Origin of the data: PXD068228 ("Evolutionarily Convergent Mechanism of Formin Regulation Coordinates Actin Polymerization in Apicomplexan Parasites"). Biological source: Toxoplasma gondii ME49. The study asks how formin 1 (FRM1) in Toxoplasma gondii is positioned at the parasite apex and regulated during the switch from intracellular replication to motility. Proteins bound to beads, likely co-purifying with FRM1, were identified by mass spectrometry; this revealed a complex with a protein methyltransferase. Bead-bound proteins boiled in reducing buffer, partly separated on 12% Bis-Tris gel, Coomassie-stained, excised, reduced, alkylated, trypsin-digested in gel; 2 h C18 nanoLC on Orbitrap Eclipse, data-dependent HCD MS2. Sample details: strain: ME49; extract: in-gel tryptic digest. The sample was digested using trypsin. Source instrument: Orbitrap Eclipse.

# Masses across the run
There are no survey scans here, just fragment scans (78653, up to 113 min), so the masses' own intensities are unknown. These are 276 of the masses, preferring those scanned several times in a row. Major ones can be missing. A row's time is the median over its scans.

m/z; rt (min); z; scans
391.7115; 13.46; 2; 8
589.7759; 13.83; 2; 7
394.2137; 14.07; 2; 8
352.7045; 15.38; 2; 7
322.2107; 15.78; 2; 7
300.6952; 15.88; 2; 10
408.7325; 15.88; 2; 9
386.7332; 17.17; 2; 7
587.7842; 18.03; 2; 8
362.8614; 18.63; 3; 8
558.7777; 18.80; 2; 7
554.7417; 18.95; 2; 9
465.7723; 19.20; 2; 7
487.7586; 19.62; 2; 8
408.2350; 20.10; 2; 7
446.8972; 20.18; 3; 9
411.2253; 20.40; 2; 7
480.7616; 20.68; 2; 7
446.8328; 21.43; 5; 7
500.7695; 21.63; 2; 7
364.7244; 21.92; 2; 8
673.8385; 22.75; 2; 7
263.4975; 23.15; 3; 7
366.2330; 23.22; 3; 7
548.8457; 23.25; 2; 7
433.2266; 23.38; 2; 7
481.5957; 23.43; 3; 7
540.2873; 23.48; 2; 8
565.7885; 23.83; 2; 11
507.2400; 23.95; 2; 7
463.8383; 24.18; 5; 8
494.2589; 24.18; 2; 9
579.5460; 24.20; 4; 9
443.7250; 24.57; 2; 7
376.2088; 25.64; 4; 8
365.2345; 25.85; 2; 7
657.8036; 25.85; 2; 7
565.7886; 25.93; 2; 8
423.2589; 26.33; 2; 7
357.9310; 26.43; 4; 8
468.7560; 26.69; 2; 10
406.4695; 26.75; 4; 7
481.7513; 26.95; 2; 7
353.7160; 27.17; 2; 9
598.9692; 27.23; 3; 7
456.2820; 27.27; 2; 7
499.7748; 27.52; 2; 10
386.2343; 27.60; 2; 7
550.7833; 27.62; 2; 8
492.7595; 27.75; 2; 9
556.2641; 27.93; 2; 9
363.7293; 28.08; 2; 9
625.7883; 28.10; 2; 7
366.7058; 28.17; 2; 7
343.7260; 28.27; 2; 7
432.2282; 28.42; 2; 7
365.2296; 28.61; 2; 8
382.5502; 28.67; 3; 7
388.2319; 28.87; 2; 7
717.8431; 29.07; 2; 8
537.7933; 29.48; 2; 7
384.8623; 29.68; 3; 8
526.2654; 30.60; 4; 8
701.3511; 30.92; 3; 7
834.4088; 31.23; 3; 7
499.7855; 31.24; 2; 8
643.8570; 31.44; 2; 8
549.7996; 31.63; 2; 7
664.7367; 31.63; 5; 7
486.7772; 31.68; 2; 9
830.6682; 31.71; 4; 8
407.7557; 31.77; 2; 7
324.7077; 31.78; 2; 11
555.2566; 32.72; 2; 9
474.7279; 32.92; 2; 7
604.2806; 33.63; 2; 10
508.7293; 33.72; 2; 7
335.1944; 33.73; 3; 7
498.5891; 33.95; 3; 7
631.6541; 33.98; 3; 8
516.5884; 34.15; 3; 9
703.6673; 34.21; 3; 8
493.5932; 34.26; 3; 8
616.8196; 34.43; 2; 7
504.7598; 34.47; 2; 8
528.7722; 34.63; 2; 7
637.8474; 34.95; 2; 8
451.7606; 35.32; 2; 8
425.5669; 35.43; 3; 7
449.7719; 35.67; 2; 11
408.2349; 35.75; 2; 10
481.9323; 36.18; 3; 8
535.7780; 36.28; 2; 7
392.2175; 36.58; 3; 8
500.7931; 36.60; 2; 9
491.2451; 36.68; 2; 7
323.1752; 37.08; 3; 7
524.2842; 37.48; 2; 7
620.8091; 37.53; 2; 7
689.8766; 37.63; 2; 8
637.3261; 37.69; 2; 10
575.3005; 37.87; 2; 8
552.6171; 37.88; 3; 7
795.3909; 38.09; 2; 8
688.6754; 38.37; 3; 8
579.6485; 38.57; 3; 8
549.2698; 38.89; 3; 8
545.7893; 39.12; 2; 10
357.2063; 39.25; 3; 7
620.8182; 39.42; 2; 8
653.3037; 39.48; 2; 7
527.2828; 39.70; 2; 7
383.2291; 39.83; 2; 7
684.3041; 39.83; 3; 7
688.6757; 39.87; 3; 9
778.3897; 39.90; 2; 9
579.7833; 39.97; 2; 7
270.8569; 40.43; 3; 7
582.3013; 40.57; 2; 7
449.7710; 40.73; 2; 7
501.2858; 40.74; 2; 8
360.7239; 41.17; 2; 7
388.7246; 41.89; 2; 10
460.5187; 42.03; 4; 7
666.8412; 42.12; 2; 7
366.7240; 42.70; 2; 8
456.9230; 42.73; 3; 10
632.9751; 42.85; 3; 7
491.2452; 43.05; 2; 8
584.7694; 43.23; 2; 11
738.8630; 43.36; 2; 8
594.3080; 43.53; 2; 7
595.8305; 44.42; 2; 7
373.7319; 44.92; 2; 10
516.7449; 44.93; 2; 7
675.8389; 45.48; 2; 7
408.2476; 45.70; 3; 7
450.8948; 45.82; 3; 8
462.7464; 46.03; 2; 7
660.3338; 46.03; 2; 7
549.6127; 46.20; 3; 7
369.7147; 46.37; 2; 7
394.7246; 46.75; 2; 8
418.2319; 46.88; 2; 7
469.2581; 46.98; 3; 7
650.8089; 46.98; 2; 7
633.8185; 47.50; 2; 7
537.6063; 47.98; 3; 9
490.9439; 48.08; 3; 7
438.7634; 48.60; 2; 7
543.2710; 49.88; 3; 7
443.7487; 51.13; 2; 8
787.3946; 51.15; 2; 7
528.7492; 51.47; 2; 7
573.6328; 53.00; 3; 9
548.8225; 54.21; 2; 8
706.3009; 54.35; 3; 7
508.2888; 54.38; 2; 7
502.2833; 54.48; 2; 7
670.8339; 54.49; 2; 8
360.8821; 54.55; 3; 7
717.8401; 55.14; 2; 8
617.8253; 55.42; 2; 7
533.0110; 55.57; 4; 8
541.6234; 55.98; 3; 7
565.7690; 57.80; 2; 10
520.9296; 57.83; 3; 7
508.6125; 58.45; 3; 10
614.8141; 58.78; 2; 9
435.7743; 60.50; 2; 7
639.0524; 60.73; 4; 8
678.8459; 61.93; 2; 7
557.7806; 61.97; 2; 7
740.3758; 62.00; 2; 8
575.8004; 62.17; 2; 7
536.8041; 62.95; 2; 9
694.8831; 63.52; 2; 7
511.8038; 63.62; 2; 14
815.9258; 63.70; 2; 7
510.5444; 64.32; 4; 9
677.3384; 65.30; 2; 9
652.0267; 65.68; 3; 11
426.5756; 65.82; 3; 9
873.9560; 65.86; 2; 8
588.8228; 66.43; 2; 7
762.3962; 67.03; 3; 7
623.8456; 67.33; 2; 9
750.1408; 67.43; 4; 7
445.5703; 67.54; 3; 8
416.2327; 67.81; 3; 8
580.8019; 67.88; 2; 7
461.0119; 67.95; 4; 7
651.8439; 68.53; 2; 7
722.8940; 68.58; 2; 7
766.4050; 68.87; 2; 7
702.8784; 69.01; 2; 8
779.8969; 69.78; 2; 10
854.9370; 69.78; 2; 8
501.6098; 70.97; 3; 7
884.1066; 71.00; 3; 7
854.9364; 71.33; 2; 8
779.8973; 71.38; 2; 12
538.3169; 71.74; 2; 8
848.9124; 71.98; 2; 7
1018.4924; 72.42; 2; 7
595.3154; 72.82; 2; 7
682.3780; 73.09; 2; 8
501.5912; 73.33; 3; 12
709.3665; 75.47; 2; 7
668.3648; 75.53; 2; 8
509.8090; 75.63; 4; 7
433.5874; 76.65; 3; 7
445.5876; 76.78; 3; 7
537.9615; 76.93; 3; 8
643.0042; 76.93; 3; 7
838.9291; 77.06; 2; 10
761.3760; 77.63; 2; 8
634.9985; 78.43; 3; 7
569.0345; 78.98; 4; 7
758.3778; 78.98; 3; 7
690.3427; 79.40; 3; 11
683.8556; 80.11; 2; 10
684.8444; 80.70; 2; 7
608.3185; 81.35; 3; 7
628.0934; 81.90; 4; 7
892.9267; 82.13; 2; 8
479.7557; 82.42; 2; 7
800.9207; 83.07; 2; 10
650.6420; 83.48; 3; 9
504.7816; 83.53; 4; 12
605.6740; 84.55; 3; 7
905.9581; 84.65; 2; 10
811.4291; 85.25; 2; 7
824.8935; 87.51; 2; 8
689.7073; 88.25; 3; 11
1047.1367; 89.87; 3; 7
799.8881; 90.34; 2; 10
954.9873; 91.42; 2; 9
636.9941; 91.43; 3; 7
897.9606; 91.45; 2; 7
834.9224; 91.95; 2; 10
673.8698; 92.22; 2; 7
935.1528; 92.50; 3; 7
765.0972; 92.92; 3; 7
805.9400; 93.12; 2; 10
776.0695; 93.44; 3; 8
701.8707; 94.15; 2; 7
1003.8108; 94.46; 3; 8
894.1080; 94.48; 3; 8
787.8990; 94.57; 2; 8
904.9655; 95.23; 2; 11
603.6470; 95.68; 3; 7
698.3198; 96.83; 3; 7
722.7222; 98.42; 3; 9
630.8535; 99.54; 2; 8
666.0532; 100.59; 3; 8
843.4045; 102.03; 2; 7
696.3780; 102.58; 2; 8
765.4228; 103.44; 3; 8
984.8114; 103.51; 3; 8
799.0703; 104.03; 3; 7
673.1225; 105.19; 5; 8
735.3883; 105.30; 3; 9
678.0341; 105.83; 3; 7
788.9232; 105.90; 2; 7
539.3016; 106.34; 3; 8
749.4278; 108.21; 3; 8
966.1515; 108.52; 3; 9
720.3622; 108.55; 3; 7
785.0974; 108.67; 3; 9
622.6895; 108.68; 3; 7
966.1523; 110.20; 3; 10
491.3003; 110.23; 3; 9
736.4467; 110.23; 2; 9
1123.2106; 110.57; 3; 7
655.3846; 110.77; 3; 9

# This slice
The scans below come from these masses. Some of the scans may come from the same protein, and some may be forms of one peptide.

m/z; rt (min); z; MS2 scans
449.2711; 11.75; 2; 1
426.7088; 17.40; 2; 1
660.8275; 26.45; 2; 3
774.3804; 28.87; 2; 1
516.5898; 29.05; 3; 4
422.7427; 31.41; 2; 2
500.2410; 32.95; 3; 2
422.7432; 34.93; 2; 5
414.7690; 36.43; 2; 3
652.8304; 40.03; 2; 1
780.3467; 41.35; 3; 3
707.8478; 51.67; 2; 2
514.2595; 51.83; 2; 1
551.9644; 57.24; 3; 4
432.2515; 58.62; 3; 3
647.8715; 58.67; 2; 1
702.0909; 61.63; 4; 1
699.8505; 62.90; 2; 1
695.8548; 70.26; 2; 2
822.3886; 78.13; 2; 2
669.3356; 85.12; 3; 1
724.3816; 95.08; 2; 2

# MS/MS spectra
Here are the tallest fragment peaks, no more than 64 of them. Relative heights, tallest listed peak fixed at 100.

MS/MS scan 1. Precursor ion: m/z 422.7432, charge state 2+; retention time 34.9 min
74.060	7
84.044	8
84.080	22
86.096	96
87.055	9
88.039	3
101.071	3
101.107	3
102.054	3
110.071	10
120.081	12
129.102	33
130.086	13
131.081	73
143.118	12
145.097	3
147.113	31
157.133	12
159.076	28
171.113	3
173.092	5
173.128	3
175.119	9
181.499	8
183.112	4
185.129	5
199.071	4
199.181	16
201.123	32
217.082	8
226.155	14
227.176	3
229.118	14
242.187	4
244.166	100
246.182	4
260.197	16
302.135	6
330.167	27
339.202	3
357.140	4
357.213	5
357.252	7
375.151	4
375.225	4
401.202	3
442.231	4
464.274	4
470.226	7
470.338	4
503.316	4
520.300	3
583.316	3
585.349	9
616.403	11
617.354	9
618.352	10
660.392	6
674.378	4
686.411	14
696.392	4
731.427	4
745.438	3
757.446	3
Labelled peaks: y1 +K 147.113; y2 +P 244.166; y3 +I 357.252; y4 +I 470.338; y6 +TD 686.411; y7 +A 757.446; b2 +SA 159.076; b4 +TD 375.151; y1-H2O 129.102; y1-NH3 130.086; y2-H2O 226.155; b4-H2O 357.140; b5-H2O 470.226; b6-H2O 583.316; a2 131.081; int. AT-CO 145.097; int. AT 173.092; int. TD-H2O 199.071; int. II-CO 199.181; int. DI-CO 201.123; int. TD 217.082; int. II 227.176; int. DI 229.118; int. TDI 330.167; int. ATDI 401.202; imm. T 74.060; imm. K-NH3 84.080; imm. L/I 86.096; imm. D 88.039; imm. K 101.107
Possible peptides:
1. SATDIIPK | almost certain, 99%

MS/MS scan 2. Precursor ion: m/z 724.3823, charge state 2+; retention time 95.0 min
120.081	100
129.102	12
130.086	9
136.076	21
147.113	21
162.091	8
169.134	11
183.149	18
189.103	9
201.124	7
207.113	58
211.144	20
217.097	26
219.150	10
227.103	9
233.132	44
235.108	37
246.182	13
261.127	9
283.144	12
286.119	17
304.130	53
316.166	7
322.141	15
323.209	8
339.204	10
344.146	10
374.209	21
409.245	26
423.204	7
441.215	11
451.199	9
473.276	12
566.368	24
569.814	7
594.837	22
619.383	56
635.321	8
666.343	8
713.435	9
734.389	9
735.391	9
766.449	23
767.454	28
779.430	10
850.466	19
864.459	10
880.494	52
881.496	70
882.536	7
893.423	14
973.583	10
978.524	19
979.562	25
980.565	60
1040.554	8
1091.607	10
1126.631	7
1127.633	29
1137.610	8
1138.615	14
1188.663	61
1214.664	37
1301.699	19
Labelled peaks: y1 +K 147.113; y2 +V 246.182; y3 +Y 409.245; y5 +PI 619.383; y6 +F 766.449; y7 +N 880.494; y8 +V 979.562; y9 +F 1126.631; b2 +FS 235.108; b3 +S 322.141; y1-H2O 129.102; y1-NH3 130.086; b2-H2O 217.097; b3-H2O 304.130; b4-H2O 451.199; a2 207.113; int. PI-CO 183.149; int. PI 211.144; int. PIY 374.209; int. PIYV 473.276; imm. F 120.081; imm. Y 136.076
Possible peptides:
1. FSSFVNFPIYVK | almost certain, 99%

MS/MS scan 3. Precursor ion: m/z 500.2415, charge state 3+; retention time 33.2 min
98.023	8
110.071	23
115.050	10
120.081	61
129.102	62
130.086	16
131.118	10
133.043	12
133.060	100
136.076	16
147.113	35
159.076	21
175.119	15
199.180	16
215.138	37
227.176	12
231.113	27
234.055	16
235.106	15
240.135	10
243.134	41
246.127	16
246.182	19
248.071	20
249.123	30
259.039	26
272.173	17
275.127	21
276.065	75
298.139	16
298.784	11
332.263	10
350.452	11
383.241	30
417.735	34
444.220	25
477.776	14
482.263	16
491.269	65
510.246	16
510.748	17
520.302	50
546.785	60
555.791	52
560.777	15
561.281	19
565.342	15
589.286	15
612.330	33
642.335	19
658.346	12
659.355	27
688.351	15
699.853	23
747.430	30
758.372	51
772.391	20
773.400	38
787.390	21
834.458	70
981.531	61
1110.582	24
Labelled peaks: y1 +K 147.113; y2 +V 246.182; y3 +H 383.241; y4 +H 520.302; y6 +NI 747.430; y7 +S 834.458; y7^2 417.735; y8 +F 981.531; y8^2 491.269; y9 +E 1110.582; y9^2 555.791; y10^2 +L 612.330; b2 +DC(cam) 276.065; y1-H2O 129.102; y1-NH3 130.086; y8-H2O^2 482.263; y9-H2O^2 546.785; a2 248.071; int. LE-CO 215.138; int. LE 243.134; int. HH 275.127; imm. H 110.071; imm. F 120.081; imm. C(cam) 133.043
Possible peptides:
1. DC(cam)LEFSNIHHVK | almost certain, 99%

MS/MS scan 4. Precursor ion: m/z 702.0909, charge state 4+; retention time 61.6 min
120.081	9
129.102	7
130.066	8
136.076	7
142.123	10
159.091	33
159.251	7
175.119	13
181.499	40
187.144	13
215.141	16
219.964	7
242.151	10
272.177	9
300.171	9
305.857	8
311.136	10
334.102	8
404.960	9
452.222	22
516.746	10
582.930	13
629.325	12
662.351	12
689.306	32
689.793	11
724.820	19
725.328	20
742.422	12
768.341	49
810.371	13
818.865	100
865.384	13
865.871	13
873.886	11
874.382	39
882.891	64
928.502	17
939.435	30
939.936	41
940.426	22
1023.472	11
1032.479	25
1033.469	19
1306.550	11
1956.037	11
Labelled peaks: y1 +R 175.119; y6^2 452.222; y7 +E 1032.479; y7^2 516.746; y10^2 +TED 689.306; y11^2 +A 724.820; y12^2 +S 768.341; y13^2 +T 818.865; y14^2 +Q 882.891; y15^2 +L 939.435; b2 +IT 215.141; b6 629.325; b7 +L 742.422; b8 +W 928.502; y14-H2O^2 873.886; y14-NH3^2 874.382; y16-H2O^2 1023.472; a2 187.144; int. LQ 242.151; int. LW-CO 272.177; int. LW 300.171; imm. F 120.081; imm. W 159.091; y11^2+i 725.328; y15^2+i 939.936
Possible peptides:
1. ITSQQALWLQTSATEDEHRQC(cam)FR | almost certain, 99%

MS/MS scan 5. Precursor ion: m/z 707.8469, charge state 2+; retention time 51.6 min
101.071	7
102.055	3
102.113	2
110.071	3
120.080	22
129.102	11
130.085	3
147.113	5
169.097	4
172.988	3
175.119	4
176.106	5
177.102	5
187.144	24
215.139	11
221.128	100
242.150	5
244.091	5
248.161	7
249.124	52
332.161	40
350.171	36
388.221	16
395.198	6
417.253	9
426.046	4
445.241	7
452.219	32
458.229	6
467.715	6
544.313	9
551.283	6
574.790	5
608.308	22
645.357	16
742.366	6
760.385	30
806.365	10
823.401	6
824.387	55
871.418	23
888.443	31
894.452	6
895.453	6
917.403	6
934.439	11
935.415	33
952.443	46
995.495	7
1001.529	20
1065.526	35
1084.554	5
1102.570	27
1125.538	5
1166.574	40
Labelled peaks: y1 +K 147.113; y2 +T 248.161; y3 +M(ox) 395.198; y4 +G 452.219; y5 +V 551.283; y6 +G 608.308; y8 +DT 824.387; y9 +Q 952.443; y10 +L 1065.526; y11 +T 1166.574; b2 +TF 249.124; b3 +T 350.171; y1-H2O 129.102; y1-NH3 130.085; y4-CH4SO 388.221; y6-CH4SO 544.313; y7-CH4SO 645.357; y8-CH4SO 760.385; y8-H2O 806.365; y9-CH4SO 888.443; y9-H2O 934.439; y9-NH3 935.415; y9-H2O^2 467.715; y10-CH4SO 1001.529; y11-CH4SO 1102.570; y11-H2O^2 574.790; b3-H2O 332.161; b4-H2O 445.241; a2 221.128; int. TL-CO 187.144; int. TL 215.139; int. LQ 242.150; int. QD 244.091; imm. Q 101.071; imm. F 120.080
Possible peptides:
1. TFTLQDTGVGM(ox)TK | almost certain, 99%

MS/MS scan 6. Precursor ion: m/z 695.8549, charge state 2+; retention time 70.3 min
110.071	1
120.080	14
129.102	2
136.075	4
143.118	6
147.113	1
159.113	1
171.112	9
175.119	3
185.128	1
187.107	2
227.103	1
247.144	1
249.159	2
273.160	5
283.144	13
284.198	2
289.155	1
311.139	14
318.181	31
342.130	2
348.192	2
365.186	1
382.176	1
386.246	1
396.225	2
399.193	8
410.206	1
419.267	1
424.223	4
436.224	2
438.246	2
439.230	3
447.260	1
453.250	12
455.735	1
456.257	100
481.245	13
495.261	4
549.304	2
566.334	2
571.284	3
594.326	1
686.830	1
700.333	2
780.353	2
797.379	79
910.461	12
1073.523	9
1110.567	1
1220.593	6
Labelled peaks: y1 +R 175.119; y4 +PPS 456.257; y5 +D 571.284; y7 +PE 797.379; y7^2 399.193; y8 +I 910.461; y8^2 455.735; y9 +Y 1073.523; y10 +F 1220.593; b2 +AV 171.112; b3 +F 318.181; b4 +Y 481.245; b5 +I 594.326; y4-H2O 438.246; y4-NH3 439.230; y7-NH3 780.353; a2 143.118; a4 453.250; a5 566.334; int. PE 227.103; int. VF 247.144; int. FY-CO 283.144; int. FY 311.139; int. PED 342.130; int. VFY 410.206; int. FYI 424.223; imm. F 120.080; imm. Y 136.075
Possible peptides:
1. AVFYIPEDPPSR | almost certain, 99%

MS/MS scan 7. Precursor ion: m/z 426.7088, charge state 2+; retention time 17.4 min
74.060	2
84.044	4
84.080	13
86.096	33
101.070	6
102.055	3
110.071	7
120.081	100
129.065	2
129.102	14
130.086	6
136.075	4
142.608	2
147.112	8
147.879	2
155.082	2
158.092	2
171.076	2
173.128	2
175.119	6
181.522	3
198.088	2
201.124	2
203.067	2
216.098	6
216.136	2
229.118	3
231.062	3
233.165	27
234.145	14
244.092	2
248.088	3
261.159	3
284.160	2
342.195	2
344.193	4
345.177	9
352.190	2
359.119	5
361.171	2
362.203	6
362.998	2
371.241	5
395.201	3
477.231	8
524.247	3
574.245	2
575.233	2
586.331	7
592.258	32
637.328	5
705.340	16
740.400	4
Labelled peaks: y1 +K 147.112; y2 +S 234.145; y3 +Q 362.203; y4 +D 477.231; y5 +D 592.258; y6 +L 705.340; b2 +FL 261.159; y1-H2O 129.102; y1-NH3 130.086; y2-H2O 216.136; y3-H2O 344.193; y3-NH3 345.177; y5-H2O 574.245; y5-NH3 575.233; a2 233.165; int. QS-H2O 198.088; int. LD-CO 201.124; int. DD-CO 203.067; int. QS 216.098; int. LD 229.118; int. DD 231.062; int. DQ 244.092; int. DDQ 359.119; imm. Q-NH3 84.044; imm. K-NH3 84.080; imm. L/I 86.096; imm. Q 101.070; imm. F 120.081
Possible peptides:
1. FLDDQSK | almost certain, 99%

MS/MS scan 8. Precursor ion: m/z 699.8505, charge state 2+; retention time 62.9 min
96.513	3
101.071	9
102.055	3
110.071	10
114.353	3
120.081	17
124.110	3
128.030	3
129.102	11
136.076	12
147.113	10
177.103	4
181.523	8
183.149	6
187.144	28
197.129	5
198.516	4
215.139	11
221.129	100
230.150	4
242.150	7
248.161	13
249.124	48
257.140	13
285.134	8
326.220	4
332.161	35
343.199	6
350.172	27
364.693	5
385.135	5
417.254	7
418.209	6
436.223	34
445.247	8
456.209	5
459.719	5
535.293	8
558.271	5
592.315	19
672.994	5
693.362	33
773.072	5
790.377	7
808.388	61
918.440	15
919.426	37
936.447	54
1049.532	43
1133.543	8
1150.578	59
Compared with scan 5, the neutral mass is about 15.99 Da lighter. The peaks in common include that scan's b2, b3, y1 and y2. Moved by the same mass: scan 5's y4 to 436.223, y5 to 535.293, y6 to 592.315, y8 to 808.388, y9 to 936.447.
Labelled peaks: y1 +K 147.113; y2 +T 248.161; y4 +GM 436.223; y5 +V 535.293; y6 +G 592.315; y7 +T 693.362; y8 +D 808.388; y9 +Q 936.447; y10 +L 1049.532; y11 +T 1150.578; b2 +TF 249.124; b3 +T 350.172; y1-H2O 129.102; y2-H2O 230.150; y4-H2O 418.209; y9-H2O 918.440; y9-NH3 919.426; y9-H2O^2 459.719; b3-H2O 332.161; b4-H2O 445.247; a2 221.129; int. TL-CO 187.144; int. TL-H2O 197.129; int. TL 215.139; int. LQ 242.150; int. TLQ 343.199; imm. Q 101.071; imm. F 120.081
Possible peptides:
1. TFTLQDTGVGMTK | almost certain, 99%

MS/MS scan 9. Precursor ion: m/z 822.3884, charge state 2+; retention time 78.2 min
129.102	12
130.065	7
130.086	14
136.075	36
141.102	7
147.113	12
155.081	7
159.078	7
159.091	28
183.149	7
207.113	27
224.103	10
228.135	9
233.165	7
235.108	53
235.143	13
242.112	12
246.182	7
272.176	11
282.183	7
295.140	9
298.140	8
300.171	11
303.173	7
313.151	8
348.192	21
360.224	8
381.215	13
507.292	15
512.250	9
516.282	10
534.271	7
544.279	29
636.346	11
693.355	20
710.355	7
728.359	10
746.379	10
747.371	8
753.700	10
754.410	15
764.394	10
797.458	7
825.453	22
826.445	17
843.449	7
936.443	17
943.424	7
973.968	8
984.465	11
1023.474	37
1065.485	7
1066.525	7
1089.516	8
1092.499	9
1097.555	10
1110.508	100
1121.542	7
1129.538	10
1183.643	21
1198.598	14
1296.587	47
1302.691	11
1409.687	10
Labelled peaks: y1 +K 147.113; y2 +V 246.182; y3 +N 360.224; y4 +F 507.292; y6 +GE 693.355; y7 +A 764.394; y9 +DG 936.443; y10 +S 1023.474; y11 +S 1110.508; y12 +W 1296.587; b2 +AY 235.108; b3 +L 348.192; b4 +W 534.271; y1-H2O 129.102; y1-NH3 130.086; y7-H2O 746.379; y7-NH3 747.371; y11-H2O 1092.499; a2 207.113; int. LW-CO 272.176; int. LW 300.171; imm. Y 136.075; imm. W 159.091
Possible peptides:
1. AYLWSSDGAGEFNVK | almost certain, 99%

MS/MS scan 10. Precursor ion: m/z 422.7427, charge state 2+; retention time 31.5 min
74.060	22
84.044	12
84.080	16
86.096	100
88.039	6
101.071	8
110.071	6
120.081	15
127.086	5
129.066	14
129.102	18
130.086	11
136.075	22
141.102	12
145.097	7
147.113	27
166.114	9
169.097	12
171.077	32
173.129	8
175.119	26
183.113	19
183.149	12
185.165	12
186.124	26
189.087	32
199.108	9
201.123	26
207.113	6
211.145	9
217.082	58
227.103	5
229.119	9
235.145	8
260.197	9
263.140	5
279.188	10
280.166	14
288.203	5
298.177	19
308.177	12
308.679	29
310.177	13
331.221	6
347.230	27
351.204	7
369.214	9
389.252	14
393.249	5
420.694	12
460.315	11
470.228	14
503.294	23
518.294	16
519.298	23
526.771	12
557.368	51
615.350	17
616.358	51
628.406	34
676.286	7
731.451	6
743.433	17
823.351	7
Labelled peaks: y1 +K 147.113; y2 +I 260.197; y3 +S 347.230; y4 +L 460.315; y5 +P 557.368; y5^2 279.188; y6 +A 628.406; y7 +D 743.433; b2 +TD 217.082; y1-H2O 129.102; y1-NH3 130.086; a1 74.060; a2 189.087; int. PLS-H2O 280.166; int. PLS 298.177; int. APLS 369.214; imm. K-NH3 84.080; imm. L/I 86.096; imm. D 88.039
Possible peptides:
1. TDAPLSIK | almost certain, 99%

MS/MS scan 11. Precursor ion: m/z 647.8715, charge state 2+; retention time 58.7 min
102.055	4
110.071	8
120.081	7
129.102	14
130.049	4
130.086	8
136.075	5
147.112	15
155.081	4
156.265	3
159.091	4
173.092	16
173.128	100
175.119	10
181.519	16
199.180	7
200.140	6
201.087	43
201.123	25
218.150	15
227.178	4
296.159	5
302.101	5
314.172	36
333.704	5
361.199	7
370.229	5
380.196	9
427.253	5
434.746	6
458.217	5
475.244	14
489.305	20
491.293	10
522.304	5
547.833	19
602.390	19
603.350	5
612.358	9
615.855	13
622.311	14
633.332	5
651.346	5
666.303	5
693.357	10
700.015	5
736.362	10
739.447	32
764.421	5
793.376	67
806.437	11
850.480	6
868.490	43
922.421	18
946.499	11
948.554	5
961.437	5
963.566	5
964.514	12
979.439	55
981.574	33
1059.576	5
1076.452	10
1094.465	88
Labelled peaks: y1 +K 147.112; y2 +A 218.150; y5 +GTI 489.305; y6 +L 602.390; y7 +H 739.447; y7^2 370.229; y8 +E 868.490; y8^2 434.746; y9 +L 981.574; y9^2 491.293; y10^2 +L 547.833; y11^2 +E 612.358; b2 +AE 201.087; b3 +L 314.172; b4 +L 427.253; b6 +EH 693.357; b7 +L 806.437; b9 +GT 964.514; y1-H2O 129.102; y1-NH3 130.086; y2-H2O 200.140; y2-NH3 201.123; y8-H2O 850.480; y9-H2O 963.566; y11-H2O^2 603.350; b3-H2O 296.159; b9-H2O 946.499; b10-H2O 1059.576; a2 173.092; int. LL-CO 199.180; int. LL 227.178; int. LEH 380.196; imm. E 102.055; imm. H 110.071
Possible peptides:
1. AELLEHLGTIAK | almost certain, 99%

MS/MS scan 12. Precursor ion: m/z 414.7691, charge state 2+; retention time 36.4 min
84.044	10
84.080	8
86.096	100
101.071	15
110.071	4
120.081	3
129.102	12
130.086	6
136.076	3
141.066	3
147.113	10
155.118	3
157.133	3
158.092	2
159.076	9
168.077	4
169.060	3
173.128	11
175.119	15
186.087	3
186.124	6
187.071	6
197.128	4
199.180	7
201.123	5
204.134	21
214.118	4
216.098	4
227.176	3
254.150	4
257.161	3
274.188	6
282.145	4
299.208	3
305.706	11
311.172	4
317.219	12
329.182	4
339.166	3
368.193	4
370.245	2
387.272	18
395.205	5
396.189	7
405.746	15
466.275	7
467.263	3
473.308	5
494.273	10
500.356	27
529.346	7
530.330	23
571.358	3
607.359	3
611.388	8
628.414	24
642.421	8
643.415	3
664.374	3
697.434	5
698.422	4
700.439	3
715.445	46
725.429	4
Labelled peaks: y1 +R 175.119; y2 +V 274.188; y3 +L 387.272; y4 +I 500.356; y5 +Q 628.414; y6 +S 715.445; b2 +LS 201.123; b3 +Q 329.182; y1-NH3 158.092; y2-NH3 257.161; y3-NH3 370.245; y5-NH3 611.388; y6-H2O 697.434; y6-NH3 698.422; b3-H2O 311.172; a2 173.128; int. IL-CO 199.180; int. SQ 216.098; int. IL 227.176; imm. Q-NH3 84.044; imm. L/I 86.096; imm. Q 101.071
Possible peptides:
1. LSQILVR | almost certain, 99%
Probably mixed in: QGLGGVLGK (2+), giving y1 147.113; b2 186.087; y2 204.134; y3 317.219; y5 473.308; y6 530.330; y7 643.415; y8 700.439

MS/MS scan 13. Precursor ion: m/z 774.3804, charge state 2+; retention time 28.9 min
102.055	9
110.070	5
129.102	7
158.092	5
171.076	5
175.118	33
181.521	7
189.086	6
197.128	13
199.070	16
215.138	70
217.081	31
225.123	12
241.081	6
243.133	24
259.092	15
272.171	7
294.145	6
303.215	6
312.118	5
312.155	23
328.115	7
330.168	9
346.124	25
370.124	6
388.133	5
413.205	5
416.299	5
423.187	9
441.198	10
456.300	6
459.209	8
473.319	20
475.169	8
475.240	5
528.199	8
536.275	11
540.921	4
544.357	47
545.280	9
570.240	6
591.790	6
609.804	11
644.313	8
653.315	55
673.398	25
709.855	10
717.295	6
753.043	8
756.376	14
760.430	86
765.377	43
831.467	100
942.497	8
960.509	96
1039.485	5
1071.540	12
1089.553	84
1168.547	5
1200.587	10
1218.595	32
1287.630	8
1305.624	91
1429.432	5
Labelled peaks: y1 +R 175.118; y2 +K 303.215; y3 +L 416.299; y4 +G 473.319; y5 +A 544.357; y6 +E 673.398; y7 +S 760.430; y8 +A 831.467; y9 +E 960.509; y10 +E 1089.553; y10^2 545.280; y11 +E 1218.595; y11^2 609.804; y12 +S 1305.624; y12^2 653.315; y13^2 +L 709.855; b2 +EL 243.133; b3 +S 330.168; b4 +E 459.209; b6 +EE 717.295; y1-NH3 158.092; y9-H2O 942.497; y10-H2O 1071.540; y10-H2O^2 536.275; y11-H2O 1200.587; y12-H2O 1287.630; y12-H2O^2 644.313; b2-H2O 225.123; b3-H2O 312.155; b4-H2O 441.198; b5-H2O 570.240; a1 102.055; a2 215.138; precursor-H2O^2 765.377; int. SE-CO 189.086; int. SE-H2O 199.070; int. SE 217.081; int. EE-H2O 241.081; int. EE 259.092; int. SEE-H2O 328.115; int. SEE 346.124; int. EEE-H2O 370.124; int. EEE 388.133; int. SEEE 475.169
Possible peptides:
1. ELSEEEASEAGLKR | almost certain, 99%

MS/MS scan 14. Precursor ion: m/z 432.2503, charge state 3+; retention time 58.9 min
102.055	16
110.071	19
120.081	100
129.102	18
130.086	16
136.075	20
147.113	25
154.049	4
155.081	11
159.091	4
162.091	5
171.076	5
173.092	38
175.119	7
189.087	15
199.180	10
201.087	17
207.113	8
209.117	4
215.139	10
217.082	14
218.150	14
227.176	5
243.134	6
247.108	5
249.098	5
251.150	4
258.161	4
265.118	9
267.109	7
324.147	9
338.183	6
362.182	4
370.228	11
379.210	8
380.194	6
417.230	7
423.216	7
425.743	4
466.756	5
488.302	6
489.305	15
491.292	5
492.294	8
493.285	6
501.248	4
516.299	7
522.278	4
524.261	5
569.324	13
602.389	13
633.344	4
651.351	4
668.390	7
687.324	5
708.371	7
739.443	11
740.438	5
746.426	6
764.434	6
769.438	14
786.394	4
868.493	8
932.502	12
Same neutral mass as scan 11, in a different charge state and at about the same time. The peaks in common include scan 11's y1, y2, y5, y6, y7, y7^2, y8 and y9^2.
Labelled peaks: y1 +K 147.113; y2 +A 218.150; y5 +GTI 489.305; y6 +L 602.389; y7 +H 739.443; y7^2 370.228; y8 +E 868.493; y9^2 +L 491.292; b2 +AE 201.087; y1-H2O 129.102; y1-NH3 130.086; y8-H2O^2 425.743; b6-H2O^2 338.183; a2 173.092; int. LEH-H2O 362.182; int. LEH 380.194; imm. E 102.055; imm. H 110.071
Possible peptides:
1. AELLEHLGTIAK | almost certain, 99%
Probably mixed in: RIM(ox)VATDLFGR (3+), giving y1 175.119; y3 379.210; b3 417.230; y4 492.294; b4 516.299; y6 708.371

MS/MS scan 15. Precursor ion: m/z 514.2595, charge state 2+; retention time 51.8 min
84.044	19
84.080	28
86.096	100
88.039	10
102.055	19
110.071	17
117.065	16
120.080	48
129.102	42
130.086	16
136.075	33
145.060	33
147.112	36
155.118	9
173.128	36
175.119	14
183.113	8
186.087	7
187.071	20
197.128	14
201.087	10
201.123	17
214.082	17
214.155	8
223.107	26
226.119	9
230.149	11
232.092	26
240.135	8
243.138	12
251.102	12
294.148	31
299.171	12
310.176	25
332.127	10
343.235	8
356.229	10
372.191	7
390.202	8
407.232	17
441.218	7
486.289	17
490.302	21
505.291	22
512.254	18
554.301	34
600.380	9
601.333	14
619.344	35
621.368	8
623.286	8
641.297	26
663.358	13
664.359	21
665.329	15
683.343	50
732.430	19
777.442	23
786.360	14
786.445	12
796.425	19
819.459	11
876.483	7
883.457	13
Labelled peaks: y1 +K 147.112; y2 +M(ox) 294.148; y3 +L 407.232; y4 +F 554.301; y5 +E 683.343; y6 +L 796.425; y7 +S 883.457; b2 +SG 145.060; b3 +S 232.092; y1-H2O 129.102; y1-NH3 130.086; y2-CH4SO 230.149; y3-CH4SO 343.235; y3-NH3 390.202; y4-CH4SO 490.302; y5-CH4SO 619.344; y5-H2O 665.329; y6-CH4SO 732.430; y7-CH4SO 819.459; y8-CH4SO 876.483; b3-H2O 214.082; a2 117.065; imm. E-H2O 84.044; imm. K-NH3 84.080; imm. L/I 86.096; imm. E 102.055; imm. F 120.080
Possible peptides:
1. SGSLEFLM(ox)K | almost certain, 99%
Probably mixed in: NKIEADDIEAMYK (3+), giving y2 310.176; b3 356.229; y3 441.218; y4 512.254; y5 641.297; b7 786.360

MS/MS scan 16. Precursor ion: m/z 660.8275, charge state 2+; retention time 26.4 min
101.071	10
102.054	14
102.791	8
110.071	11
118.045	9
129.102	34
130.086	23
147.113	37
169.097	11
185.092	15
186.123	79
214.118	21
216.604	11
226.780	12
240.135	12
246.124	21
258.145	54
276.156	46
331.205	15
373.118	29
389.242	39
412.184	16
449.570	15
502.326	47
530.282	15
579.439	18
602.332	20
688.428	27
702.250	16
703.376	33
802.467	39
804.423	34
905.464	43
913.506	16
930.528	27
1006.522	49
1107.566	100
Labelled peaks: y1 +K 147.113; y2 +E 276.156; y3 +I 389.242; y4 +L 502.326; y6 +SV 688.428; y7 +N 802.467; y8 +Q 930.528; y1-H2O 129.102; y1-NH3 130.086; y2-H2O 258.145; y8-NH3 913.506; y9-H2O^2 530.282; b3-H2O 373.118; b6-H2O 702.250; a1 102.054; imm. Q 101.071
Possible peptides:
1. ENM(ox)QNSVLIEK | almost certain, 99%
Probably mixed in: NVTTTTTGDVVGR (2+), giving b2 214.118; y7 703.376; y8 804.423; y9 905.464; y10 1006.522; y11 1107.566

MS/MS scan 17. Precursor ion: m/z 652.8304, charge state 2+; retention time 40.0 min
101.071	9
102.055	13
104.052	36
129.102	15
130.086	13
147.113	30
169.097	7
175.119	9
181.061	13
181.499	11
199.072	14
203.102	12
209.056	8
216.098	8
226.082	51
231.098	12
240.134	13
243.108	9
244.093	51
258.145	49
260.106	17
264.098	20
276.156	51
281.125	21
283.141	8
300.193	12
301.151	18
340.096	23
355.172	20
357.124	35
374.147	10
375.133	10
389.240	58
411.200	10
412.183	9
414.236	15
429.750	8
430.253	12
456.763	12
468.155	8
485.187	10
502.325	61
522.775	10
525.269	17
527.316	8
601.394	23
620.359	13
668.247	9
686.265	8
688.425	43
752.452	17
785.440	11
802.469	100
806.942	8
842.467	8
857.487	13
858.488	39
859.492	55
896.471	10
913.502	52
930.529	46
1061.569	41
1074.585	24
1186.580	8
Relative to scan 16, this peptide measures about 15.99 Da lighter. Recurring here: that scan's y1, y2, y3, y4, y6, y7 and y8.
Labelled peaks: y1 +K 147.113; y2 +E 276.156; y3 +I 389.240; y4 +L 502.325; y5 +V 601.394; y6 +S 688.425; y7 +N 802.469; y8 +Q 930.529; y9 +M 1061.569; b2 +EN 244.093; b3 +M 375.133; y1-H2O 129.102; y1-NH3 130.086; y2-H2O 258.145; y7-NH3 785.440; y8-NH3 913.502; y8-H2O^2 456.763; y9-NH3^2 522.775; b2-H2O 226.082; b3-H2O 357.124; b4-H2O 485.187; a1 102.055; a2 216.098; int. QN 243.108; int. MQ 260.106; int. NSV-H2O 283.141; int. SVL 300.193; int. NSV 301.151; int. NSVL 414.236; imm. Q 101.071; imm. M 104.052
Possible peptides:
1. ENMQNSVLIEK | almost certain, 99%

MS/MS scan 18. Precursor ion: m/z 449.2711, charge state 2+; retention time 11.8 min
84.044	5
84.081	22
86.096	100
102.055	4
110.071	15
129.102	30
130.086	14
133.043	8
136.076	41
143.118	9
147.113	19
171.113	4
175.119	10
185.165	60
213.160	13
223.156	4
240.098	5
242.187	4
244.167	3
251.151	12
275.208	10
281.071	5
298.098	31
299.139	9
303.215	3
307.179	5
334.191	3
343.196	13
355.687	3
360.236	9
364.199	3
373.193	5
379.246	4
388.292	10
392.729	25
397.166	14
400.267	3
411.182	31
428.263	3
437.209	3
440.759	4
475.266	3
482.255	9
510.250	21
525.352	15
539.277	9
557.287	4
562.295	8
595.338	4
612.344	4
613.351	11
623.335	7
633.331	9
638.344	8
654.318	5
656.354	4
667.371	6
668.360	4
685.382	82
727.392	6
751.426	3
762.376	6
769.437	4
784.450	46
Labelled peaks: y1 +K 147.113; y2 +K 275.208; y3 +L 388.292; y4 +H 525.352; y5 +C(cam) 685.382; y5^2 343.196; y6 +V 784.450; y6^2 392.729; b2 +IV 213.160; b3 +C(cam) 373.193; b4 +H 510.250; b5 +L 623.335; b6 +K 751.426; y1-H2O 129.102; y1-NH3 130.086; y5-NH3 668.360; a2 185.165; a4 482.255; a5 595.338; precursor-NH3^2 440.759; int. HL-CO 223.156; int. LK 242.187; int. HL 251.151; int. C(cam)H 298.098; int. HLK 379.246; int. VC(cam)H 397.166; int. C(cam)HL 411.182; int. C(cam)HLK 539.277; imm. K-NH3 84.081; imm. L/I 86.096; imm. H 110.071; imm. C(cam) 133.043
Possible peptides:
1. IVC(cam)HLKK | almost certain, 99%

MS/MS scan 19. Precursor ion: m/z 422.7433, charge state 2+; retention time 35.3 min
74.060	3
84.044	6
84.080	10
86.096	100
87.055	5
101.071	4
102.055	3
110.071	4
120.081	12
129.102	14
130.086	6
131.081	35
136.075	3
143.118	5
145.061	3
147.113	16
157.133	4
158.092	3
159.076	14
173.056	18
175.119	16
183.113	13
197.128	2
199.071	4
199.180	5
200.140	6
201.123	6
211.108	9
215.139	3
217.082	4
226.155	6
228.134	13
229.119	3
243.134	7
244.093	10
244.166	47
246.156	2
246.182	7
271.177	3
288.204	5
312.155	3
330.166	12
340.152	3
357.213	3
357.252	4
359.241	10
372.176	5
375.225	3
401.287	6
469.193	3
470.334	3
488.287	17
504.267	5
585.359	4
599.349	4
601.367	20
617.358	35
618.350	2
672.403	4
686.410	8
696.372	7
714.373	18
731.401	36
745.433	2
Same precursor as scan 1 and at about the same time. Shared peaks include that scan's b2, y1, y2, y3, y4 and y6.
Labelled peaks: y1 +K 147.113; y2 +P 244.166; y3 +I 357.252; y4 +I 470.334; y5 +D 585.359; y6 +T 686.410; b2 +SA 159.076; y1-H2O 129.102; y1-NH3 130.086; y2-H2O 226.155; a2 131.081; int. TDI-H2O 312.155; int. TDI 330.166; imm. T 74.060; imm. K-NH3 84.080; imm. L/I 86.096
Possible peptides:
1. SATDIIPK | almost certain, 98%

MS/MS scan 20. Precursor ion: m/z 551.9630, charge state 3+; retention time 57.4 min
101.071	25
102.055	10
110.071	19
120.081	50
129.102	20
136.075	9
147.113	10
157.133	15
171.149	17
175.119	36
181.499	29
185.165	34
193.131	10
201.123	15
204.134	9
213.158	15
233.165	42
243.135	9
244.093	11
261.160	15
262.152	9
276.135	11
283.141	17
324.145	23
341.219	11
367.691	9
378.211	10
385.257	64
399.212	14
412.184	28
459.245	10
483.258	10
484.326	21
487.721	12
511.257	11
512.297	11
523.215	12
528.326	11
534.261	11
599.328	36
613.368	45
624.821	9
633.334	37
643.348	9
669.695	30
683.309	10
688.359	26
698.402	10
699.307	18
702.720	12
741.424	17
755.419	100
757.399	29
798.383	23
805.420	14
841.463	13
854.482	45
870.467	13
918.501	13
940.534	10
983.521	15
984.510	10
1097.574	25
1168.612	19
Labelled peaks: y1 +R 175.119; y2 +S 262.152; y3 +H 399.212; y4 +L 512.297; y5 +S 599.328; y6 +V 698.402; y7 +G 755.419; y7^2 378.211; y8 +V 854.482; y9 +E 983.521; y10 +N 1097.574; y11 +A 1168.612; y12^2 +P 633.334; b2 +LF 261.160; y9-H2O^2 483.258; y12-NH3^2 624.821; b13-NH3^2 688.359; a2 233.165; int. SL 201.123; int. NE 244.093; int. FQ 276.135; int. PAN 283.141; int. PANE 412.184; imm. Q 101.071; imm. E 102.055; imm. H 110.071; imm. F 120.081
Possible peptides:
1. LFQPANEVGVSLHSR | almost certain, 99%
Probably mixed in: LVQSQLNEQEVPLR (3+), giving b3 341.219; y3 385.257; y4 484.326; y5 613.368; y6 741.424; y7 870.467; y8 984.510

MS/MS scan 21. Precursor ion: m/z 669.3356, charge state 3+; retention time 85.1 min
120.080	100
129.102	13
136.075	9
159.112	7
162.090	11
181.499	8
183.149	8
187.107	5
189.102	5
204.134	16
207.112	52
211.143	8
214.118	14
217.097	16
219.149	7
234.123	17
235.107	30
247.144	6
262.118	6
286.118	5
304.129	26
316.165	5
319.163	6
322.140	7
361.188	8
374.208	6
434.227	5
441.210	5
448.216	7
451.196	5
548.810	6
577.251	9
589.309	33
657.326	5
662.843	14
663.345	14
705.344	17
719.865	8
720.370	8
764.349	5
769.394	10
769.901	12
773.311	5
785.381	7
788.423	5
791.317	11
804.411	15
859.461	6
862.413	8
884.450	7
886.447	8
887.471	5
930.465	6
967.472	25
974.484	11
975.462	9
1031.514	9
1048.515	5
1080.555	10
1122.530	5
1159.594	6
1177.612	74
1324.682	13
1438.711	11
Relative to scan 2, the neutral mass is about 558.23 Da heavier. Recurring here: that scan's b2 and b3. Shifted by that mass: scan 2's y1 to 705.344 (y6 here), y2 to 804.411 (y7 here), y3 to 967.472 (y8 here), y5 to 1177.612 (y10 here), y6 to 1324.682 (y11 here).
Labelled peaks: y2 +GK 204.134; y3 +D 319.163; y5 +EE 577.251; y6 +K 705.344; y7 +V 804.411; y8 +Y 967.472; y9 +I 1080.555; y10 +P 1177.612; y10^2 589.309; y11 +F 1324.682; y11^2 662.843; y12 +N 1438.711; y12^2 719.865; y13^2 +V 769.394; y15^2 +SF 886.447; b2 +FS 235.107; b3 +S 322.140; y1-H2O 129.102; y2-NH3 187.107; y10-H2O 1159.594; b2-H2O 217.097; b3-H2O 304.129; b4-H2O 451.196; a2 207.112; int. PI-CO 183.149; int. PI 211.143; int. VN 214.118; int. FV-CO 219.149; int. NF-CO 234.123; int. FV 247.144; int. NF 262.118; int. FVN 361.188; int. PIY 374.208; int. SFVN 448.216; imm. F 120.080; imm. Y 136.075; y11^2+i 663.345; y12^2+i 720.370; y13^2+i 769.901
Possible peptides:
1. FSSFVNFPIYVKEEDGK | almost certain, 99%

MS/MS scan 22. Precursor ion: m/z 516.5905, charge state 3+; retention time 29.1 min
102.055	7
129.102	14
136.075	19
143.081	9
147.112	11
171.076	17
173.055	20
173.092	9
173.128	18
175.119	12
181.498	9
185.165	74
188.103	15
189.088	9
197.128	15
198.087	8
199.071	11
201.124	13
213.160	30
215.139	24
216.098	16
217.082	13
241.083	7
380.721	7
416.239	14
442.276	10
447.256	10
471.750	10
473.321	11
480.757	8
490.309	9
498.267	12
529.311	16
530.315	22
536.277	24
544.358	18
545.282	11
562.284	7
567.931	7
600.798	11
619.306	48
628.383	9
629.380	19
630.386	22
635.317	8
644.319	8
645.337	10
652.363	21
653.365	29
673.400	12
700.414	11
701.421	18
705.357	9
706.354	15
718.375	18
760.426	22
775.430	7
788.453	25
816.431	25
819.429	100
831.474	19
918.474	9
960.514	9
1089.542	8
Same neutral mass as scan 13, in a different charge state and at about the same time. The peaks in common include that scan's y4, y5, y6, y7, y8, y9, y10 and y10^2.
Labelled peaks: y1 +R 175.119; y4 +GLK 473.321; y5 +A 544.358; y6 +E 673.400; y7 +S 760.426; y7^2 380.721; y8 +A 831.474; y8^2 416.239; y9 +E 960.514; y9^2 480.757; y10 +E 1089.542; y10^2 545.282; y9-H2O^2 471.750; y10-H2O^2 536.277; y11-H2O^2 600.798; y12-H2O^2 644.319; a1 102.055; a2 215.139
Possible peptides:
1. ELSEEEASEAGLKR | almost certain, 98%

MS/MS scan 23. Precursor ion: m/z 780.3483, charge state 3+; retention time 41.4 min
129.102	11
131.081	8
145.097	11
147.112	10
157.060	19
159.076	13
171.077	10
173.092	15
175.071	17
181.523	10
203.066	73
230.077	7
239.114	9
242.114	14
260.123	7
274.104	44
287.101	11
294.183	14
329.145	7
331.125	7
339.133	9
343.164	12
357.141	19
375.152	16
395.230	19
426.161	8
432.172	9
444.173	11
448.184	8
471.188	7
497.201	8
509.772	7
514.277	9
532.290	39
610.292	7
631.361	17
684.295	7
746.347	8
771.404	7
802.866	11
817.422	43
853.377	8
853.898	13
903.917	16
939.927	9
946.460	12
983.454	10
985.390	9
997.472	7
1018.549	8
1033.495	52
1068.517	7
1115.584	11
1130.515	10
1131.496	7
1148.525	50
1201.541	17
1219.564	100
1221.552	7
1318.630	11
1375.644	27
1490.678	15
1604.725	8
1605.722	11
Labelled peaks: y1 +K 147.112; y2 +F 294.183; y3 +T 395.230; y4 +H 532.290; y5 +V 631.361; y7 +GE 817.422; y8 +E 946.460; y9 +S 1033.495; y10 +D 1148.525; y11 +A 1219.564; y11^2 610.292; y12 +V 1318.630; y13 +G 1375.644; y14 +D 1490.678; y15 +N 1604.725; y15^2 802.866; y17^2 +TT 903.917; b2 +SD 203.066; b3 +A 274.104; b4 +T 375.152; y1-H2O 129.102; y4-H2O 514.277; y10-H2O 1130.515; y10-NH3 1131.496; y11-H2O 1201.541; b4-H2O 357.141; b5-H2O 444.173; a2 175.071; int. SA-CO 131.081; int. AT-CO 145.097; int. SA 159.076; int. AT 173.092; int. ND 230.077; int. HT 239.114; int. ATS-H2O 242.114; int. ATS 260.123; int. NDG 287.101; int. TND 331.125; int. DGVA 343.164; int. TTND 432.172; y15+i 1605.722
Possible peptides:
1. SDATSATTNDGVADSEGEVHTFK | almost certain, 99%

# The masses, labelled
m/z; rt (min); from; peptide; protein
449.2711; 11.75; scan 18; IVC(cam)HLKK; Heat shock protein 75, putative (A0A125YFW3)
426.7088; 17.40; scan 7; FLDDQSK; Heat shock protein 75, putative (A0A125YFW3)
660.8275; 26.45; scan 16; ENM(ox)QNSVLIEK; Heat shock protein 75, putative (A0A125YFW3)
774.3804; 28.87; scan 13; ELSEEEASEAGLKR; Heat shock protein 75, putative (A0A125YFW3)
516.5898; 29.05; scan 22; ELSEEEASEAGLKR; Heat shock protein 75, putative (A0A125YFW3)
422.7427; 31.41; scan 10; TDAPLSIK; Heat shock protein 75, putative (A0A125YFW3)
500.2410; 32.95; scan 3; DC(cam)LEFSNIHHVK; Heat shock protein 75, putative (A0A125YFW3)
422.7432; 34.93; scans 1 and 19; SATDIIPK; Heat shock protein 75, putative (A0A125YFW3)
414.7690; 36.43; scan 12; LSQILVR; Heat shock protein 75, putative (A0A125YFW3)
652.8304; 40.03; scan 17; ENMQNSVLIEK; Heat shock protein 75, putative (A0A125YFW3)
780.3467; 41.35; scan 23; SDATSATTNDGVADSEGEVHTFK; Heat shock protein 75, putative (A0A125YFW3)
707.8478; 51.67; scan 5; TFTLQDTGVGM(ox)TK; Heat shock protein 75, putative (A0A125YFW3)
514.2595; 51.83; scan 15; SGSLEFLM(ox)K; Heat shock protein 75, putative (A0A125YFW3)
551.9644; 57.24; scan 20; LFQPANEVGVSLHSR; Heat shock protein 75, putative (A0A125YFW3)
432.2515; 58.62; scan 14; AELLEHLGTIAK; Heat shock protein 75, putative (A0A125YFW3)
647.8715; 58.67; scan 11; AELLEHLGTIAK; Heat shock protein 75, putative (A0A125YFW3)
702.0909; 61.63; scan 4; ITSQQALWLQTSATEDEHRQC(cam)FR; Heat shock protein 75, putative (A0A125YFW3)
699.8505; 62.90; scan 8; TFTLQDTGVGMTK; Heat shock protein 75, putative (A0A125YFW3)
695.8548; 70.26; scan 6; AVFYIPEDPPSR; Heat shock protein 75, putative (A0A125YFW3)
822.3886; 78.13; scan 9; AYLWSSDGAGEFNVK; Heat shock protein 75, putative (A0A125YFW3)
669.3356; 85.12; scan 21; FSSFVNFPIYVKEEDGK; Heat shock protein 75, putative (A0A125YFW3)
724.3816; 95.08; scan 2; FSSFVNFPIYVK; Heat shock protein 75, putative (A0A125YFW3)

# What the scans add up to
- Scans 1, 2, 3, 4, 5, 6, 7, 8, 9, 10, 11, 12, 13, 14, 15, 16, 17, 18, 19, 20, 21, 22 and 23: 18 peptides of Heat shock protein 75, putative (TGME49_292920, A0A125YFW3). These scans cover residues 142-164, 232-265, 305-333, 337-355, 361-377, 381-403, 421-455, 462-469, 490-507 and 512-518 of its 861 residues.